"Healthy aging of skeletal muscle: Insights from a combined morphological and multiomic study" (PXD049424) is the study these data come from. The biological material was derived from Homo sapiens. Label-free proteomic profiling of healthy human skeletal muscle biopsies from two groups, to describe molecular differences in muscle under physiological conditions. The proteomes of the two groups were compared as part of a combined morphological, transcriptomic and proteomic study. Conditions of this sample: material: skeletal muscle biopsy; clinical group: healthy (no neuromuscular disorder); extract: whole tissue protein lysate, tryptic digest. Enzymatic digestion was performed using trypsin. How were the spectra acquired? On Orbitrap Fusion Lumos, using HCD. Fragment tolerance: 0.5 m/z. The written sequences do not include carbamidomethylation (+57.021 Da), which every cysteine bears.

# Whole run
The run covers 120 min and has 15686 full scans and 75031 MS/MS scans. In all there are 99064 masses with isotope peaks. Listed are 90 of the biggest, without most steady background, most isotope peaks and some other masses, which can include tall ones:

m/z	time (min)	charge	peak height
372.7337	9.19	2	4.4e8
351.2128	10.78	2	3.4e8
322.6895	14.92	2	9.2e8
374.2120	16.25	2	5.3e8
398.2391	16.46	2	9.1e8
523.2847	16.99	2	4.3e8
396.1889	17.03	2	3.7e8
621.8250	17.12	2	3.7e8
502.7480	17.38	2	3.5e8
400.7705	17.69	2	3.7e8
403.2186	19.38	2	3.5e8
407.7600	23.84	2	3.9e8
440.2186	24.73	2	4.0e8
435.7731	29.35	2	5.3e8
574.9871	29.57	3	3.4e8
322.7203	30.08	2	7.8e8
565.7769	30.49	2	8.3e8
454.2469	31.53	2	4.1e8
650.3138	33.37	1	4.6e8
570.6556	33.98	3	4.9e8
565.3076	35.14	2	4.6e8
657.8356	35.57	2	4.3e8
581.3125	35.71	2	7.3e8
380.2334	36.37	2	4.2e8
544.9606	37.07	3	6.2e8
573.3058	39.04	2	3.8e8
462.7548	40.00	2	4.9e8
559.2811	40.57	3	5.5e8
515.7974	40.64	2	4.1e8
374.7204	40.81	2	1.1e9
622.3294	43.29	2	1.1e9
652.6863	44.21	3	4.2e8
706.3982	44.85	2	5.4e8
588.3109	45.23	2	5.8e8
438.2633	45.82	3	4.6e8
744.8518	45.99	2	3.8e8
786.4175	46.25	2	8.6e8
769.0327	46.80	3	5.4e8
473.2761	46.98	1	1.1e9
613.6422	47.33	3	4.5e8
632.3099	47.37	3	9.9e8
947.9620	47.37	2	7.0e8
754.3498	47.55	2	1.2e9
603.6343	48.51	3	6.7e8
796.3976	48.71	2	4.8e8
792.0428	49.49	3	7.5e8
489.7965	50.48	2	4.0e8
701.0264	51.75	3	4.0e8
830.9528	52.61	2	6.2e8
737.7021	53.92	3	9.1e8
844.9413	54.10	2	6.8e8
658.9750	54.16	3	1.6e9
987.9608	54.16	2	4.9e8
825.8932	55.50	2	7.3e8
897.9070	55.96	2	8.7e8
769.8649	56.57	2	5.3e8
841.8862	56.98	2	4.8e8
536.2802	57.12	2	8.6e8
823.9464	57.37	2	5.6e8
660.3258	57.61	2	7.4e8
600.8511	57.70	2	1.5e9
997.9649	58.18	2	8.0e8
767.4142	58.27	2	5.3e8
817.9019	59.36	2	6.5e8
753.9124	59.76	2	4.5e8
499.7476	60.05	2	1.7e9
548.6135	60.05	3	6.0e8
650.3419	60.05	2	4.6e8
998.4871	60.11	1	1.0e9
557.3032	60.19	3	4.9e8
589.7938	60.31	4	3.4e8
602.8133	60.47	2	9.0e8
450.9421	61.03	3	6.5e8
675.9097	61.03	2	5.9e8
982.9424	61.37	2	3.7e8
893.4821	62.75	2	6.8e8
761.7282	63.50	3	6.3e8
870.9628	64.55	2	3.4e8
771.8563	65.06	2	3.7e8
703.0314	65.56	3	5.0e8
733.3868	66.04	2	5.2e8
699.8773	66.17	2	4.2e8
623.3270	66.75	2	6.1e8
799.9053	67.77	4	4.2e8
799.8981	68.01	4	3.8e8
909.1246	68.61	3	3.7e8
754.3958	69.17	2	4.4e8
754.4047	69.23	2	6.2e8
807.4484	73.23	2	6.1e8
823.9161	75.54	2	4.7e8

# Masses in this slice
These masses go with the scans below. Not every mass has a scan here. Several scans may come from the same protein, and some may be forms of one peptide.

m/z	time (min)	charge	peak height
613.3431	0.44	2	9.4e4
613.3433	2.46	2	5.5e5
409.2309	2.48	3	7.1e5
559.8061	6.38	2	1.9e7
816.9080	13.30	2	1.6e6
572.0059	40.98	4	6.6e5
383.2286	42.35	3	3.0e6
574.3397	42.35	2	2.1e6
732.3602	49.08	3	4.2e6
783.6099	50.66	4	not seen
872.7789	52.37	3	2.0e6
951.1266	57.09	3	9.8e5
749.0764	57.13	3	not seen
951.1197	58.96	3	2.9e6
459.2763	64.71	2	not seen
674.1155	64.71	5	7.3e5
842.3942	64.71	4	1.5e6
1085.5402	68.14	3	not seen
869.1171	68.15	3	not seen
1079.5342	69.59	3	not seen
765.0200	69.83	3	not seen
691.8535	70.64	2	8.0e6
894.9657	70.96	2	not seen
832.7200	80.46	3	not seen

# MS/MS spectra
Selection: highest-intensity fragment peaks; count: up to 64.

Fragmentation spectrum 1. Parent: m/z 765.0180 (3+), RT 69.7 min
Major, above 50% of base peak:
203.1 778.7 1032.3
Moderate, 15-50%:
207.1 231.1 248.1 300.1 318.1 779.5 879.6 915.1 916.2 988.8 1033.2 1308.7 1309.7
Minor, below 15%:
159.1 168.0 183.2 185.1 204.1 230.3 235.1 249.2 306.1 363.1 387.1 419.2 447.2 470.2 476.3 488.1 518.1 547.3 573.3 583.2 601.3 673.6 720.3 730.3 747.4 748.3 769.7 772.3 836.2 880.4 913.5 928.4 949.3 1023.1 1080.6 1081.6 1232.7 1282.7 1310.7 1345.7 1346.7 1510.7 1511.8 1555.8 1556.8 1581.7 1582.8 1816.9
Rank 1: none found

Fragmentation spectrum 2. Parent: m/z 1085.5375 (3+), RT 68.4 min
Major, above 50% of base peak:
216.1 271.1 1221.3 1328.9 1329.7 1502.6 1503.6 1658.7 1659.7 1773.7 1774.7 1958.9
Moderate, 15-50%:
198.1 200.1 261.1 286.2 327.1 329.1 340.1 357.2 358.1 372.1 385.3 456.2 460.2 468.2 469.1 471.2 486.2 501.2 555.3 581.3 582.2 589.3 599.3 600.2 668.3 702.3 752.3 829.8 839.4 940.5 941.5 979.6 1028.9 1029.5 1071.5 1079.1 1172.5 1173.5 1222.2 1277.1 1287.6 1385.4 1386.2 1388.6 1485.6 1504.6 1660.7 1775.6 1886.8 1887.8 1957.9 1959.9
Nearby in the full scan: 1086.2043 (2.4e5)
Rank 1: AAQSQLSQGDLVVAIDGVNTDTMTHLEAQNK
Chance of being right: 0.99
From: LIM domain-binding protein 3 (LDB3, O75112)
Explained peaks: 261.1 y2 | 271.1 b3 | 340.1 b4-H2O | 358.1 b4 | 372.1 y3-NH3 | 460.2 y4 | 468.2 b5-H2O | 486.2 b5 | 581.3 b6-H2O | 582.2 b6-NH3 | 589.3 y5 | 599.3 b6 | 668.3 b7-H2O | 702.3 y6 | 752.3 y13²⁺ | 829.8 y15²⁺ | 839.4 y7 | 940.5 y8 | 941.5 y8 iso1 | 979.6 y18²⁺ | 1028.9 y19²⁺ | 1071.5 y9 | 1172.5 y10 | 1173.5 y10 iso1 | 1221.3 y23²⁺ | 1277.1 b25²⁺ | 1287.6 y11 | 1328.9 y25²⁺ | 1385.4 y26²⁺ | 1388.6 y12 | 1485.6 y13-NH3 | 1502.6 y13 | 1503.6 y13 iso1 | 1658.7 y15 | 1659.7 y15 iso1 | 1773.7 y16 | 1774.7 y16 iso1 | 1886.8 y17 | 1887.8 y17 iso1 | 1957.9 y18 | 1958.9 y18 iso1

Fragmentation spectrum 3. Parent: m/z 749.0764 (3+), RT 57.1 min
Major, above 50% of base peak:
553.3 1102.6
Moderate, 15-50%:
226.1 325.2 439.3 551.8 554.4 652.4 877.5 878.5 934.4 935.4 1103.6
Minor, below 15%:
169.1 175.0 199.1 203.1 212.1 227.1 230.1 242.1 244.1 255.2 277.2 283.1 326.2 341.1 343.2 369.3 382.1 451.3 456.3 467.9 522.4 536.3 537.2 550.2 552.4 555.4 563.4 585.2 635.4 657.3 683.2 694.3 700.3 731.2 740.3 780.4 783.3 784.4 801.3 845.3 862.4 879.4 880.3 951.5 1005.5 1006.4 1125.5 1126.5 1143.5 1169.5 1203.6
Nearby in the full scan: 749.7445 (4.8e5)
Rank 1: QTLPR[+0.9840]GGPAYTPAGPQVPPLAR
Chance of being right: 0.95
From: LIM domain-binding protein 3 (LDB3, O75112)
Explained peaks: 175.0 y1 | 212.1 b2-H2O | 230.1 b2 | 277.2 y5²⁺ | 325.2 b3-H2O | 343.2 b3 | 439.3 y8²⁺ or y4-NH3 | 456.3 y4 | 467.9 y9²⁺ | 536.3 y5-NH3 | 551.8 y11²⁺ | 553.3 y5 | 554.4 y5 iso1 | 563.4 b11-H2O²⁺ | 652.4 y6 | 694.3 b7-NH3 | 862.4 b9-NH3 | 877.5 y8 | 878.5 y8 iso1 | 934.4 y9 | 935.4 y9 iso1 | 1005.5 y10 | 1006.4 y10 iso1 | 1102.6 y11 | 1103.6 y11 iso1 | 1125.5 b11-H2O | 1126.5 b11-NH3 | 1143.5 b11 | 1203.6 y12

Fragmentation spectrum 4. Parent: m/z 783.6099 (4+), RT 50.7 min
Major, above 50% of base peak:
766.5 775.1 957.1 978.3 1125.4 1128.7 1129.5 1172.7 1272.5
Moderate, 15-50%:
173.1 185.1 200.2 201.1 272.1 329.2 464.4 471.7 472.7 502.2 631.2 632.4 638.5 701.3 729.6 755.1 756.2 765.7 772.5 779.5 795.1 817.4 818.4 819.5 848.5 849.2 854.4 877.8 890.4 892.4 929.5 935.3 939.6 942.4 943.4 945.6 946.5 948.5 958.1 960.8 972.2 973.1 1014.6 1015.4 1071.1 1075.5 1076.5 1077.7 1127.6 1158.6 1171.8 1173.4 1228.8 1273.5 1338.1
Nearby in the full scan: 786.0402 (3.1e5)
Rank 1: AKEEMSLSDLN[+0.9840]SQDRVDHEEWEMVPR
Chance of being right: 0.75
Not ruled out: AKEEMSLSDLNSQ[+0.9840]DRVDHEEWEMVPR (0.20)
These differ only in where the modification sits.
From: Starch-binding domain-containing protein 1 (STBD1, O95210)
Explained peaks for the first candidate: 200.2 b2 | 272.1 y2 | 329.2 b3 | 502.2 y4 | 631.2 y5 | 638.5 y15³⁺ | 729.6 b19³⁺ | 772.5 b20³⁺ | 779.5 parent-H2O⁴⁺ | 817.4 y6 | 848.5 y21³⁺ or a8 | 849.2 y13²⁺ | 892.4 y22³⁺ | 935.3 y23³⁺ | 946.5 y7 | 957.1 y15²⁺ | 960.8 b17²⁺ | 978.3 y24³⁺ | 1014.6 y16²⁺ | 1071.1 y17²⁺ | 1075.5 y8 | 1076.5 a10 | 1128.7 y18²⁺ | 1171.8 y19²⁺ | 1228.8 y20²⁺ | 1272.5 y21²⁺

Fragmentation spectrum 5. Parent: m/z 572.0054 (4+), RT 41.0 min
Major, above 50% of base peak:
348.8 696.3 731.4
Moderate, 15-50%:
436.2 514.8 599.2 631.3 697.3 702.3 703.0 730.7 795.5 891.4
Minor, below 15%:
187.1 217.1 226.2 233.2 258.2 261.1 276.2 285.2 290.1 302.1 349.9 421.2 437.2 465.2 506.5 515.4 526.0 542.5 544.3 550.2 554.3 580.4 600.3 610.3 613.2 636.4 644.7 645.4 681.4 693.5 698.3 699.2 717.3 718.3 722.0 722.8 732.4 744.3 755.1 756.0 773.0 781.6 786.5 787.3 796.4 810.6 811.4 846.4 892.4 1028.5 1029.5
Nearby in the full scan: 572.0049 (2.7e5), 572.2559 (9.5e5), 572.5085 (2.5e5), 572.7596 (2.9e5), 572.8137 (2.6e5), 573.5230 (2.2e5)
Rank 1: KPFGNSLFHMEDGEPYCEK
Chance of being right: 0.99
From: LIM domain-binding protein 3 (LDB3, O75112)
Explained peaks: 187.1 b3²⁺ | 226.2 b2 | 258.2 y2-H2O | 276.2 y2 | 348.8 y5²⁺ | 436.2 y3 | 437.2 y3 iso1 | 514.8 b9²⁺ or y12³⁺ | 544.3 b5 | 580.4 b10²⁺ | 599.2 y4 | 600.3 y4 iso1 | 631.3 b6 | 644.7 b11²⁺ | 693.5 b12-H2O²⁺ | 696.3 y5 | 697.3 y5 iso1 | 702.3 b12²⁺ | 722.0 b13-H2O²⁺ | 730.7 b13²⁺ | 744.3 b7 | 786.5 b14-H2O²⁺ | 795.5 b14²⁺ | 891.4 b8 | 892.4 b8 iso1 | 1028.5 b9 | 1029.5 b9 iso1

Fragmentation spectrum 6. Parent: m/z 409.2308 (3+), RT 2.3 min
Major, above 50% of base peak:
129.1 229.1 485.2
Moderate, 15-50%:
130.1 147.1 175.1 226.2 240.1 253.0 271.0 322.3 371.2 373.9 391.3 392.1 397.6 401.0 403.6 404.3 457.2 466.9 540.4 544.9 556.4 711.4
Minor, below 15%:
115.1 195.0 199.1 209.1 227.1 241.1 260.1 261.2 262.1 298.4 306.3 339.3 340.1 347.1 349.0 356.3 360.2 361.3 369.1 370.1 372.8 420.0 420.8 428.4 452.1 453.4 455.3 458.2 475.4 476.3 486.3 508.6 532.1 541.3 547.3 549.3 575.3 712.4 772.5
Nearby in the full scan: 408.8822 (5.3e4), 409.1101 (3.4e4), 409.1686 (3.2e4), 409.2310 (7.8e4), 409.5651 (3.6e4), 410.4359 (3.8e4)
Rank 1: KEEKPEPQIK
Chance of being right: 0.99
From: Triadin (TRDN, Q13061)
Explained peaks: 129.1 y1-H2O | 147.1 y1 | 240.1 b2-H2O | 260.1 y2 | 356.3 y6²⁺ | 369.1 b3-H2O | 371.2 b6²⁺ or y3-NH3 | 403.6 parent-H2O³⁺ | 485.2 y4 | 486.3 y4 iso1 | 540.4 b9²⁺ or y9-H2O²⁺ | 549.3 y9²⁺ | 711.4 y6 | 712.4 y6 iso1

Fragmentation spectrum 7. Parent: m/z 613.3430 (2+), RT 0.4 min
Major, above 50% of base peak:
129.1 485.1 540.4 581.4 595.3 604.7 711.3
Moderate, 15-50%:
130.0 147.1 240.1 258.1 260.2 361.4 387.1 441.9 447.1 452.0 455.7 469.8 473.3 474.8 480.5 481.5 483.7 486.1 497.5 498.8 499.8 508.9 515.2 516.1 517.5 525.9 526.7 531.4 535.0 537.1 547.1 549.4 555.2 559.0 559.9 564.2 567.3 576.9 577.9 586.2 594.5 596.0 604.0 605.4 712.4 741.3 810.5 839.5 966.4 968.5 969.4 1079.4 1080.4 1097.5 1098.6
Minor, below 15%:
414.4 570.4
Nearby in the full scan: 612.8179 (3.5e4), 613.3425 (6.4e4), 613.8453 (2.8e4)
The same neutral mass as scan 6, in a different charge state, but 2 min earlier. The peaks in common include scan 6's y1, y2, y6 and y9²⁺.
Rank 1: KEEKPEPQIK
Chance of being right: 0.99
From: Triadin (TRDN, Q13061)
Explained peaks: 129.1 y1-H2O | 147.1 y1 | 240.1 b2-H2O | 258.1 b2 | 260.2 y2 | 387.1 b3 | 483.7 b8²⁺ | 485.1 y4 or y8²⁺ | 515.2 b4 | 516.1 b4 iso1 | 540.4 b9²⁺ or y9-H2O²⁺ | 549.4 y9²⁺ | 595.3 b5-NH3 | 711.3 y6 | 712.4 y6 iso1 | 741.3 b6 | 839.5 y7 | 966.4 b8 | 968.5 y8 | 969.4 y8 iso1 | 1079.4 b9 | 1080.4 b9 iso1 | 1097.5 y9 | 1098.6 y9 iso1

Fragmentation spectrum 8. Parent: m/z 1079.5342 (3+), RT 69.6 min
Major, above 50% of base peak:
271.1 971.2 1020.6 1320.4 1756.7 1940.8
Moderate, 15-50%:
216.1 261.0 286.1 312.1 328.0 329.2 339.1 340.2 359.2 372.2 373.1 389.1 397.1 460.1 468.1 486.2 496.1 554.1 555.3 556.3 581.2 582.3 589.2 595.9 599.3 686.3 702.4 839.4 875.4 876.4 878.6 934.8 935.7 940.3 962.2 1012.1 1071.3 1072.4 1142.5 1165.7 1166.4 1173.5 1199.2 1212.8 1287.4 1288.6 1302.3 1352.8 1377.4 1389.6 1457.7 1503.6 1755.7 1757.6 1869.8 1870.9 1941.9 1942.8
Rank 1: AAQSQLSQGDLVVAID[-18.0106]GVNTDTMTHLEAQNK
Chance of being right: 0.35
Not ruled out: AAQSQLSQGDLVVAIDGVNT[-18.0106]DTMTHLEAQNK (0.25); AAQSQLSQGDLVVAIDGVNTD[-18.0106]TMTHLEAQNK (0.15); AAQSQLSQGDLVVAIDGVNTDT[-18.0106]MTHLEAQNK (0.10)
These differ only in where the modification sits.
From: LIM domain-binding protein 3 (LDB3, O75112)
Explained peaks for the first candidate: 261.0 y2 | 271.1 b3 | 372.2 y3-NH3 | 389.1 y3 | 460.1 y4 | 468.1 b5-H2O | 486.2 b5 | 581.2 b6-H2O | 582.3 b6-NH3 | 589.2 y5 | 599.3 b6 | 686.3 b7 | 702.4 y6 | 839.4 y7 | 878.6 y16²⁺ | 934.8 y17²⁺ | 940.3 y8 | 1071.3 y9 | 1072.4 y9 iso1 | 1287.4 y11 | 1288.6 y11 iso1 | 1389.6 b27²⁺ | 1755.7 y16

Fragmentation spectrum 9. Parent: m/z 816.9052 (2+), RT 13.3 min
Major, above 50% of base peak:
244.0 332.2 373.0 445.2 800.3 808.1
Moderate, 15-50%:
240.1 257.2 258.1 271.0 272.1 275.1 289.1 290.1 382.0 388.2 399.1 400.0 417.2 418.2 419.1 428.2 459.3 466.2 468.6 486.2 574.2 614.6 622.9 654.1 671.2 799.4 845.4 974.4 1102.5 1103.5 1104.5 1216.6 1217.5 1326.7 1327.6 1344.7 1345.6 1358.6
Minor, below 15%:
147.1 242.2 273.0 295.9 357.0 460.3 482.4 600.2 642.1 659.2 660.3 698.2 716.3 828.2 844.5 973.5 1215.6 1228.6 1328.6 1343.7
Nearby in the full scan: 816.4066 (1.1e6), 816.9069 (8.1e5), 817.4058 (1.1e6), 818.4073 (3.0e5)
Rank 1: CKQLEEEQQ[+0.9840]ALQK
Chance of being right: 0.45
Not ruled out: CKQLEEEQ[+0.9840]QALQK (0.35)
These differ only in where the modification sits.
From: Tropomyosin beta chain (TPM2, P07951)
Explained peaks for the first candidate: 147.1 y1 | 257.2 y2-H2O | 258.1 y2-NH3 | 271.0 b2-H2O | 272.1 b2-NH3 | 275.1 y2 | 289.1 b2 | 388.2 y3 | 399.1 b3-H2O | 417.2 b3 | 459.3 y4 | 659.2 b5 | 716.3 y6 | 808.1 parent-H2O²⁺ | 845.4 y7 | 974.4 y8 | 1103.5 y9 | 1104.5 y9 iso1 | 1216.6 y10 | 1217.5 y10 iso1 | 1228.6 b10-NH3 | 1327.6 y11-NH3 | 1328.6 y11-NH3 iso1 | 1344.7 y11 | 1345.6 y11 iso1 | 1358.6 b11

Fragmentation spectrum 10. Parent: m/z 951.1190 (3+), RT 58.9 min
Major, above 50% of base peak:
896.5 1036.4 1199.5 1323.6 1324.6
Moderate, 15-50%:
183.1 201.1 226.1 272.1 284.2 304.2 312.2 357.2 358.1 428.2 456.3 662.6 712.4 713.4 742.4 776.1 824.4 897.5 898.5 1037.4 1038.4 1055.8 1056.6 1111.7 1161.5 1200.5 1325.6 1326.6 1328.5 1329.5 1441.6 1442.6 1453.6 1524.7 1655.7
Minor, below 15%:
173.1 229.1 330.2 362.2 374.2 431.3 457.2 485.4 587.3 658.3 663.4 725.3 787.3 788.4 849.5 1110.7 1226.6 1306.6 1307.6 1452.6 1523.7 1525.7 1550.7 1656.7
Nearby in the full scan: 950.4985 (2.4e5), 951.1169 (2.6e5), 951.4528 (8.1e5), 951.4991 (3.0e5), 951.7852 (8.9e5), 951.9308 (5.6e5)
Rank 1: EAALN[+0.9840]NQPMQVMAEPSNEPSPALFHK
Chance of being right: 0.35
Not ruled out: EAALNNQ[+0.9840]PMQVMAEPSNEPSPALFHK (0.25); EAALNN[+0.9840]QPMQVMAEPSNEPSPALFHK (0.20)
These differ only in where the modification sits.
From: Histone-lysine N-methyltransferase SMYD1 (SMYD1, Q8NB12), if the peptide is right
Explained peaks for the first candidate: 173.1 a2 | 183.1 b2-H2O | 201.1 b2 | 272.1 b3 | 284.2 y2 | 357.2 a4 or y6²⁺ | 431.3 y3 | 662.6 y12²⁺ | 712.4 y6 | 725.3 b7-NH3 | 742.4 b7 | 896.5 y8 | 897.5 y8 iso1 | 1055.8 y19²⁺ | 1226.6 y11 | 1306.6 y12-NH3 | 1323.6 y12 | 1328.5 b12 | 1329.5 b12 iso1 | 1452.6 y13 | 1523.7 y14

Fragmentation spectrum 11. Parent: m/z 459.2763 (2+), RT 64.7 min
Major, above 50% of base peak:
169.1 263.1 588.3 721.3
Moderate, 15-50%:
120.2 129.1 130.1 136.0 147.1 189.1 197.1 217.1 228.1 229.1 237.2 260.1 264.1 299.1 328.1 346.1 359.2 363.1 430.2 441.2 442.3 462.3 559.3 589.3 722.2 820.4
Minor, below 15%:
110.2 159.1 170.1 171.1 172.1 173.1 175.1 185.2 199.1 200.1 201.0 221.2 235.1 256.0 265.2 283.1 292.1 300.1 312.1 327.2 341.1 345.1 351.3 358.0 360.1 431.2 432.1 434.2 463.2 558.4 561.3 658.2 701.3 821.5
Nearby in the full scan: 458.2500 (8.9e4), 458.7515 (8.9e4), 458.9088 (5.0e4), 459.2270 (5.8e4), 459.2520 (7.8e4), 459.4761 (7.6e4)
Rank 1: PVYQAVIK
Chance of being right: 0.99
From: LIM domain-binding protein 3 (LDB3, O75112)
Explained peaks: 129.1 y1-H2O | 130.1 y1-NH3 | 136.0 immonium Y | 147.1 y1 | 169.1 a2 | 197.1 b2 | 260.1 y2 | 359.2 y3 | 360.1 b3 | 430.2 y4 | 558.4 y5 | 559.3 b5 | 658.2 b6 | 721.3 y6 | 722.2 y6 iso1 | 820.4 y7 | 821.5 y7 iso1

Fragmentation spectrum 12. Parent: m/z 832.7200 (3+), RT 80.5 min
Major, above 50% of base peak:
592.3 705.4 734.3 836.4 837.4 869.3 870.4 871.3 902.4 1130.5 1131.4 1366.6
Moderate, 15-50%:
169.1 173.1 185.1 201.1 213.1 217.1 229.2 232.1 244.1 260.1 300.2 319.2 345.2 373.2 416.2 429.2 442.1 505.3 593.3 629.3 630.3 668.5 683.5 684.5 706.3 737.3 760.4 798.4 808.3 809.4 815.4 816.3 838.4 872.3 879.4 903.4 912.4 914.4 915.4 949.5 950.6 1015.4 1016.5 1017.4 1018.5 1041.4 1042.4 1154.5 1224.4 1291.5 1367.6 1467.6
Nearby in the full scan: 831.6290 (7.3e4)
Rank 1: RDDLEMAALDPDLENDDFFVR
Chance of being right: 0.99
From: LIM domain only protein 7 (LMO7, Q8WWI1)
Explained peaks: 244.1 a2 | 416.2 b7²⁺ | 629.3 b5 | 683.5 y5 | 760.4 b6 | 798.4 y6 | 869.3 y15²⁺ | 902.4 b8 | 903.4 b8 iso1 | 912.4 y7 | 1015.4 b9 | 1041.4 y8 | 1042.4 y8 iso1 | 1130.5 b10 | 1131.4 b10 iso1 | 1154.5 y9 | 1366.6 y11 | 1367.6 y11 iso1

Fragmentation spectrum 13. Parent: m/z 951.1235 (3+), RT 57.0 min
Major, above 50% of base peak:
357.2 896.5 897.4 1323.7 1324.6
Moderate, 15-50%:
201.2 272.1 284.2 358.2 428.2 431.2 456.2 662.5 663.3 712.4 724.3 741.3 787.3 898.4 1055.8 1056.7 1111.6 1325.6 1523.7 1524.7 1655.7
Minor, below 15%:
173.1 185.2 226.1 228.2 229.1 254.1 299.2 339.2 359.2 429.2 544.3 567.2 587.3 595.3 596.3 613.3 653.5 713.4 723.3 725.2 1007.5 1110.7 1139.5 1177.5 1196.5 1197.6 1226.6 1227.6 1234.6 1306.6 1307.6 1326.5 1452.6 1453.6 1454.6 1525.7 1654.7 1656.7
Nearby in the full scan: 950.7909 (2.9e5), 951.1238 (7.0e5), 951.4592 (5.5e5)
Rank 1: EAALNNQPMQVMAEPSNEPSPALFHK at M+1
Chance of being right: 0.85
From: Histone-lysine N-methyltransferase SMYD1 (SMYD1, Q8NB12)
Explained peaks: 173.1 a2 | 201.2 b2 | 254.1 b3-H2O | 272.1 b3 | 284.2 y2 | 357.2 a4 or y6²⁺ | 431.2 y3 | 544.3 y4 | 595.3 b6-H2O | 613.3 b6 | 662.5 y12²⁺ | 712.4 y6 | 723.3 b7-H2O | 724.3 b7-NH3 | 725.2 b7-NH3 iso1 | 741.3 b7 | 896.5 y8 | 1055.8 y19²⁺ | 1139.5 y10 | 1196.5 b11 | 1226.6 y11 | 1323.7 y12 | 1452.6 y13 | 1523.7 y14 | 1654.7 y15

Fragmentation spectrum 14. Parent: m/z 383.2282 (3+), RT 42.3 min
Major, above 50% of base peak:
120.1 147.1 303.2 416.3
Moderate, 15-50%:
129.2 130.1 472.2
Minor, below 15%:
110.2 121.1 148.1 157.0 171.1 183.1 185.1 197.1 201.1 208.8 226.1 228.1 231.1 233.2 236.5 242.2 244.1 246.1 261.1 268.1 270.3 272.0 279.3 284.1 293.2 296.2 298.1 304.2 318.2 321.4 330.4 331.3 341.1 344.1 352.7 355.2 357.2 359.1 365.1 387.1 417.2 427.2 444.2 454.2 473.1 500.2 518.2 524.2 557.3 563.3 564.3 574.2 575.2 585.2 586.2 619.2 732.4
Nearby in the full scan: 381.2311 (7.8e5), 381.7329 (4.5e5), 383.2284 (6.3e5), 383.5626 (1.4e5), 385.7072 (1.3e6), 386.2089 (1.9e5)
Rank 1: LKDDLFLGVK
Chance of being right: 0.99
From: Histone-lysine N-methyltransferase SMYD1 (SMYD1, Q8NB12)
Explained peaks: 120.1 immonium F | 129.2 y1-H2O | 147.1 y1 | 236.5 b4²⁺ | 242.2 b2 | 246.1 y2 | 293.2 b5²⁺ | 303.2 y3 | 357.2 b3 | 416.3 y4 | 417.2 y4 iso1 | 472.2 b4 | 473.1 b4 iso1 | 563.3 y5 | 564.3 y5 iso1 | 585.2 b5 | 586.2 b5 iso1 | 732.4 b6

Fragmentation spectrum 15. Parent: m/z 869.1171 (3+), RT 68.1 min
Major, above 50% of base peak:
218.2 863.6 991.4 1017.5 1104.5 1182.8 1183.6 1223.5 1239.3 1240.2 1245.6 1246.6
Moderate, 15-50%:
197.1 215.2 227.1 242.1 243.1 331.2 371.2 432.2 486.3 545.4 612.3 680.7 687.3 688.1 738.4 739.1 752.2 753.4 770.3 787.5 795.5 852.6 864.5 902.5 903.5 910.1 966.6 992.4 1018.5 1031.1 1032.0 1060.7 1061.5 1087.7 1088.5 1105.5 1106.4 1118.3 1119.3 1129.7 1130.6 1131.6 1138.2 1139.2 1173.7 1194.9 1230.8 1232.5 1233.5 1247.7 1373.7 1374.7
Rank 1: unassigned

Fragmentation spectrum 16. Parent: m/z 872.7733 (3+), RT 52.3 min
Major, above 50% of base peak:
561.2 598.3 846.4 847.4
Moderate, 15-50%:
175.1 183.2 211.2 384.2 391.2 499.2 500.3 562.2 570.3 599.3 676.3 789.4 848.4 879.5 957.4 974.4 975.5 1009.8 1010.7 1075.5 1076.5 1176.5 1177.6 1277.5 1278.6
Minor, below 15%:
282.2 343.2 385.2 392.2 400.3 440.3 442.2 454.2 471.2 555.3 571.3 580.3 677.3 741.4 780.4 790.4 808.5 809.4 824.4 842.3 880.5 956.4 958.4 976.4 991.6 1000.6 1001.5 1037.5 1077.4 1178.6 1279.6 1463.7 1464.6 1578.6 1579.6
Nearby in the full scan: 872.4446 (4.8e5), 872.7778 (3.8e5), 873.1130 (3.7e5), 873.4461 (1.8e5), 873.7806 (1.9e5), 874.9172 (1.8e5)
Rank 1: VDKGVVPLAGTDGETTTQ[+0.9840]GLDGLSER
Chance of being right: 0.45
Not ruled out: VDKGVVPLAGTDGETTTQGLDGLSER at M+1 (0.40)
The 1 Da shift has two readings: isotope or deamidation.
From: Fructose-bisphosphate aldolase C (ALDOC, P09972), if the peptide is right
Explained peaks for the first candidate: 175.1 y1 | 343.2 b3 | 391.2 y3 | 392.2 y3 iso1 | 400.3 b4 | 440.3 b9²⁺ | 471.2 a5 | 499.2 b5 | 500.3 b5 iso1 | 561.2 y5 | 562.2 y5 iso1 | 570.3 a6 | 580.3 b6-H2O | 598.3 b6 | 599.3 b6 iso1 | 676.3 y6 | 789.4 y7 | 808.5 b8 | 809.4 b8 iso1 | 846.4 y8 | 847.4 y8 iso1 | 879.5 b9 | 880.5 b9 iso1 | 957.4 y9-H2O | 975.5 y9 | 976.4 y9 iso1 | 1009.8 y20²⁺ | 1037.5 b11 | 1076.5 y10 | 1077.4 y10 iso1 | 1177.6 y11 | 1178.6 y11 iso1 | 1278.6 y12 | 1279.6 y12 iso1

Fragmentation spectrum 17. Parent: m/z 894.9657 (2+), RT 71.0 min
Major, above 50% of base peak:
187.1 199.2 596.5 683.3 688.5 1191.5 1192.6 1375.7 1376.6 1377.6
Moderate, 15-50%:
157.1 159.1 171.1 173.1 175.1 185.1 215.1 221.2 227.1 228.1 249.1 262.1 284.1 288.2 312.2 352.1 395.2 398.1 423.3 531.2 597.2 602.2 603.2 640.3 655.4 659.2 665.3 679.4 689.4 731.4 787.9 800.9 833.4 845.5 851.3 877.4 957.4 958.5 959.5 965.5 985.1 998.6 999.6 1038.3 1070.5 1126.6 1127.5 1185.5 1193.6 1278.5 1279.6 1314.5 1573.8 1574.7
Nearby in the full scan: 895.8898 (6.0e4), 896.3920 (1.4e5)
Rank 1: TLPTPSPEAYQAMLLR at M+1
Chance of being right: 0.45
From: Glutathione S-transferase theta-2B (GSTT2B, P0CG30) (or a close relative), if the peptide is right
Explained peaks: 157.1 y1-H2O | 175.1 y1 | 187.1 a2 | 215.1 b2 | 284.1 a3 | 288.2 y2 | 312.2 b3 | 395.2 b4-H2O | 596.5 y10²⁺ | 597.2 b6 | 603.2 y5 | 688.5 y12²⁺ | 731.4 y6 | 787.9 y14²⁺ | 965.5 y8 | 1185.5 b11 | 1191.5 y10 | 1278.5 y11 | 1279.6 y11 iso1 | 1375.7 y12 | 1376.6 y12 iso1 | 1573.8 y14

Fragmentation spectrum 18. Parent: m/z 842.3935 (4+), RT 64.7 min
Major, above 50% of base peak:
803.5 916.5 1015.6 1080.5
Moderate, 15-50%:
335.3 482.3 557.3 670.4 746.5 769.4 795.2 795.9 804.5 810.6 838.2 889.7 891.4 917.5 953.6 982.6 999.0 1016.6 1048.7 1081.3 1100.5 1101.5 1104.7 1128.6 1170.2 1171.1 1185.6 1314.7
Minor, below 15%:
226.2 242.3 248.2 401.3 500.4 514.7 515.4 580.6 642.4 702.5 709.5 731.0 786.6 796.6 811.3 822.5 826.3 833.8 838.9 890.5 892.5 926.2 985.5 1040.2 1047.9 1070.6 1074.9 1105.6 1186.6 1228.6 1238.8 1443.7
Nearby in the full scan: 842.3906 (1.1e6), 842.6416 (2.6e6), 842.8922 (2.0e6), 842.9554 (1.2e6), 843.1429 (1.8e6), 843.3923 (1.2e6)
Compared with scan 5, the neutral mass is about 1081.55 Da heavier. Recurring here: that scan's b2, b8, b10²⁺, b12²⁺ and b14²⁺. Shifted by that mass, divided by the ion's charge: that scan's y5²⁺ to 889.7 (y14²⁺ here).
Rank 1: KPFGNSLFHMEDGEPYCEKDYINLFSTK
Chance of being right: 0.99
From: LIM domain-binding protein 3 (LDB3, O75112)
Explained peaks: 226.2 b2 | 248.2 y2 | 335.3 y3 | 482.3 y4 | 514.7 b9²⁺ | 580.6 b10²⁺ | 702.5 b12²⁺ | 709.5 y6 | 795.2 b14²⁺ | 822.5 y7 | 826.3 y20³⁺ | 838.2 parent-H2O⁴⁺ | 889.7 y14²⁺ | 891.4 b8 | 892.5 b8 iso1 | 916.5 b16-H2O²⁺ | 982.6 y16²⁺ | 985.5 y8 | 999.0 y25³⁺ | 1040.2 y17²⁺ | 1047.9 y26³⁺ | 1080.5 y27³⁺ | 1100.5 y9 | 1101.5 y9 iso1 | 1104.7 y18²⁺ | 1170.2 y19²⁺ | 1228.6 y10 | 1238.8 y20²⁺

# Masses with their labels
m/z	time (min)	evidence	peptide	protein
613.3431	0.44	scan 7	KEEKPEPQIK	TRDN
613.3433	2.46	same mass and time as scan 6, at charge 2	KEEKPEPQIK	TRDN
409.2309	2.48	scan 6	KEEKPEPQIK	TRDN
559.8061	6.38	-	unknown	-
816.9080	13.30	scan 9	CKQLEEEQQ[+0.9840]ALQK (site uncertain)	TPM2
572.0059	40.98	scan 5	KPFGNSLFHMEDGEPYCEK	LDB3
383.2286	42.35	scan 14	LKDDLFLGVK	SMYD1
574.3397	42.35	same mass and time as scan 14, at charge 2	LKDDLFLGVK	SMYD1
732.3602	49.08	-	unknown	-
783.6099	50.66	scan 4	AKEEMSLSDLN[+0.9840]SQDRVDHEEWEMVPR (site uncertain)	STBD1
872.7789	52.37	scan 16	VDKGVVPLAGTDGETTTQ[+0.9840]GLDGLSER (only a guess)	ALDOC, if the peptide is right
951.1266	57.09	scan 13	EAALNNQPMQVMAEPSNEPSPALFHK at M+1	SMYD1
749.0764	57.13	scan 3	QTLPR[+0.9840]GGPAYTPAGPQVPPLAR	LDB3
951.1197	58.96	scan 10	EAALN[+0.9840]NQPMQVMAEPSNEPSPALFHK (only a guess)	SMYD1, if the peptide is right
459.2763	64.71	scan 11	PVYQAVIK	LDB3
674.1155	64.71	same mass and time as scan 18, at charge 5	KPFGNSLFHMEDGEPYCEKDYINLFSTK	LDB3
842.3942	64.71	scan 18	KPFGNSLFHMEDGEPYCEKDYINLFSTK	LDB3
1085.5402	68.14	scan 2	AAQSQLSQGDLVVAIDGVNTDTMTHLEAQNK	LDB3
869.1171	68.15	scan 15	unknown	-
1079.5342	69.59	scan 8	AAQSQLSQGDLVVAID[-18.0106]GVNTDTMTHLEAQNK (site uncertain)	LDB3
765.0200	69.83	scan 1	unknown	-
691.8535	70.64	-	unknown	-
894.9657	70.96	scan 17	TLPTPSPEAYQAMLLR at M+1 (only a guess)	GSTT2B (or a close relative), if the peptide is right
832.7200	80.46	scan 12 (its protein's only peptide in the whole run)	RDDLEMAALDPDLENDDFFVR	LMO7 (rests on one peptide)

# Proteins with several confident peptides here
- Scans 2, 3, 5, 8, 11 and 18: 5 peptides of LIM domain-binding protein 3 (LDB3, O75112). These scans cover residues 38-68, 244-251, 512-533 and 641-668 of its 727 residues.
- Scans 13 and 14: 2 peptides of Histone-lysine N-methyltransferase SMYD1 (SMYD1, Q8NB12). These scans cover residues 283-292 and 463-488 of its 490 residues. Scan 10 may belong here too.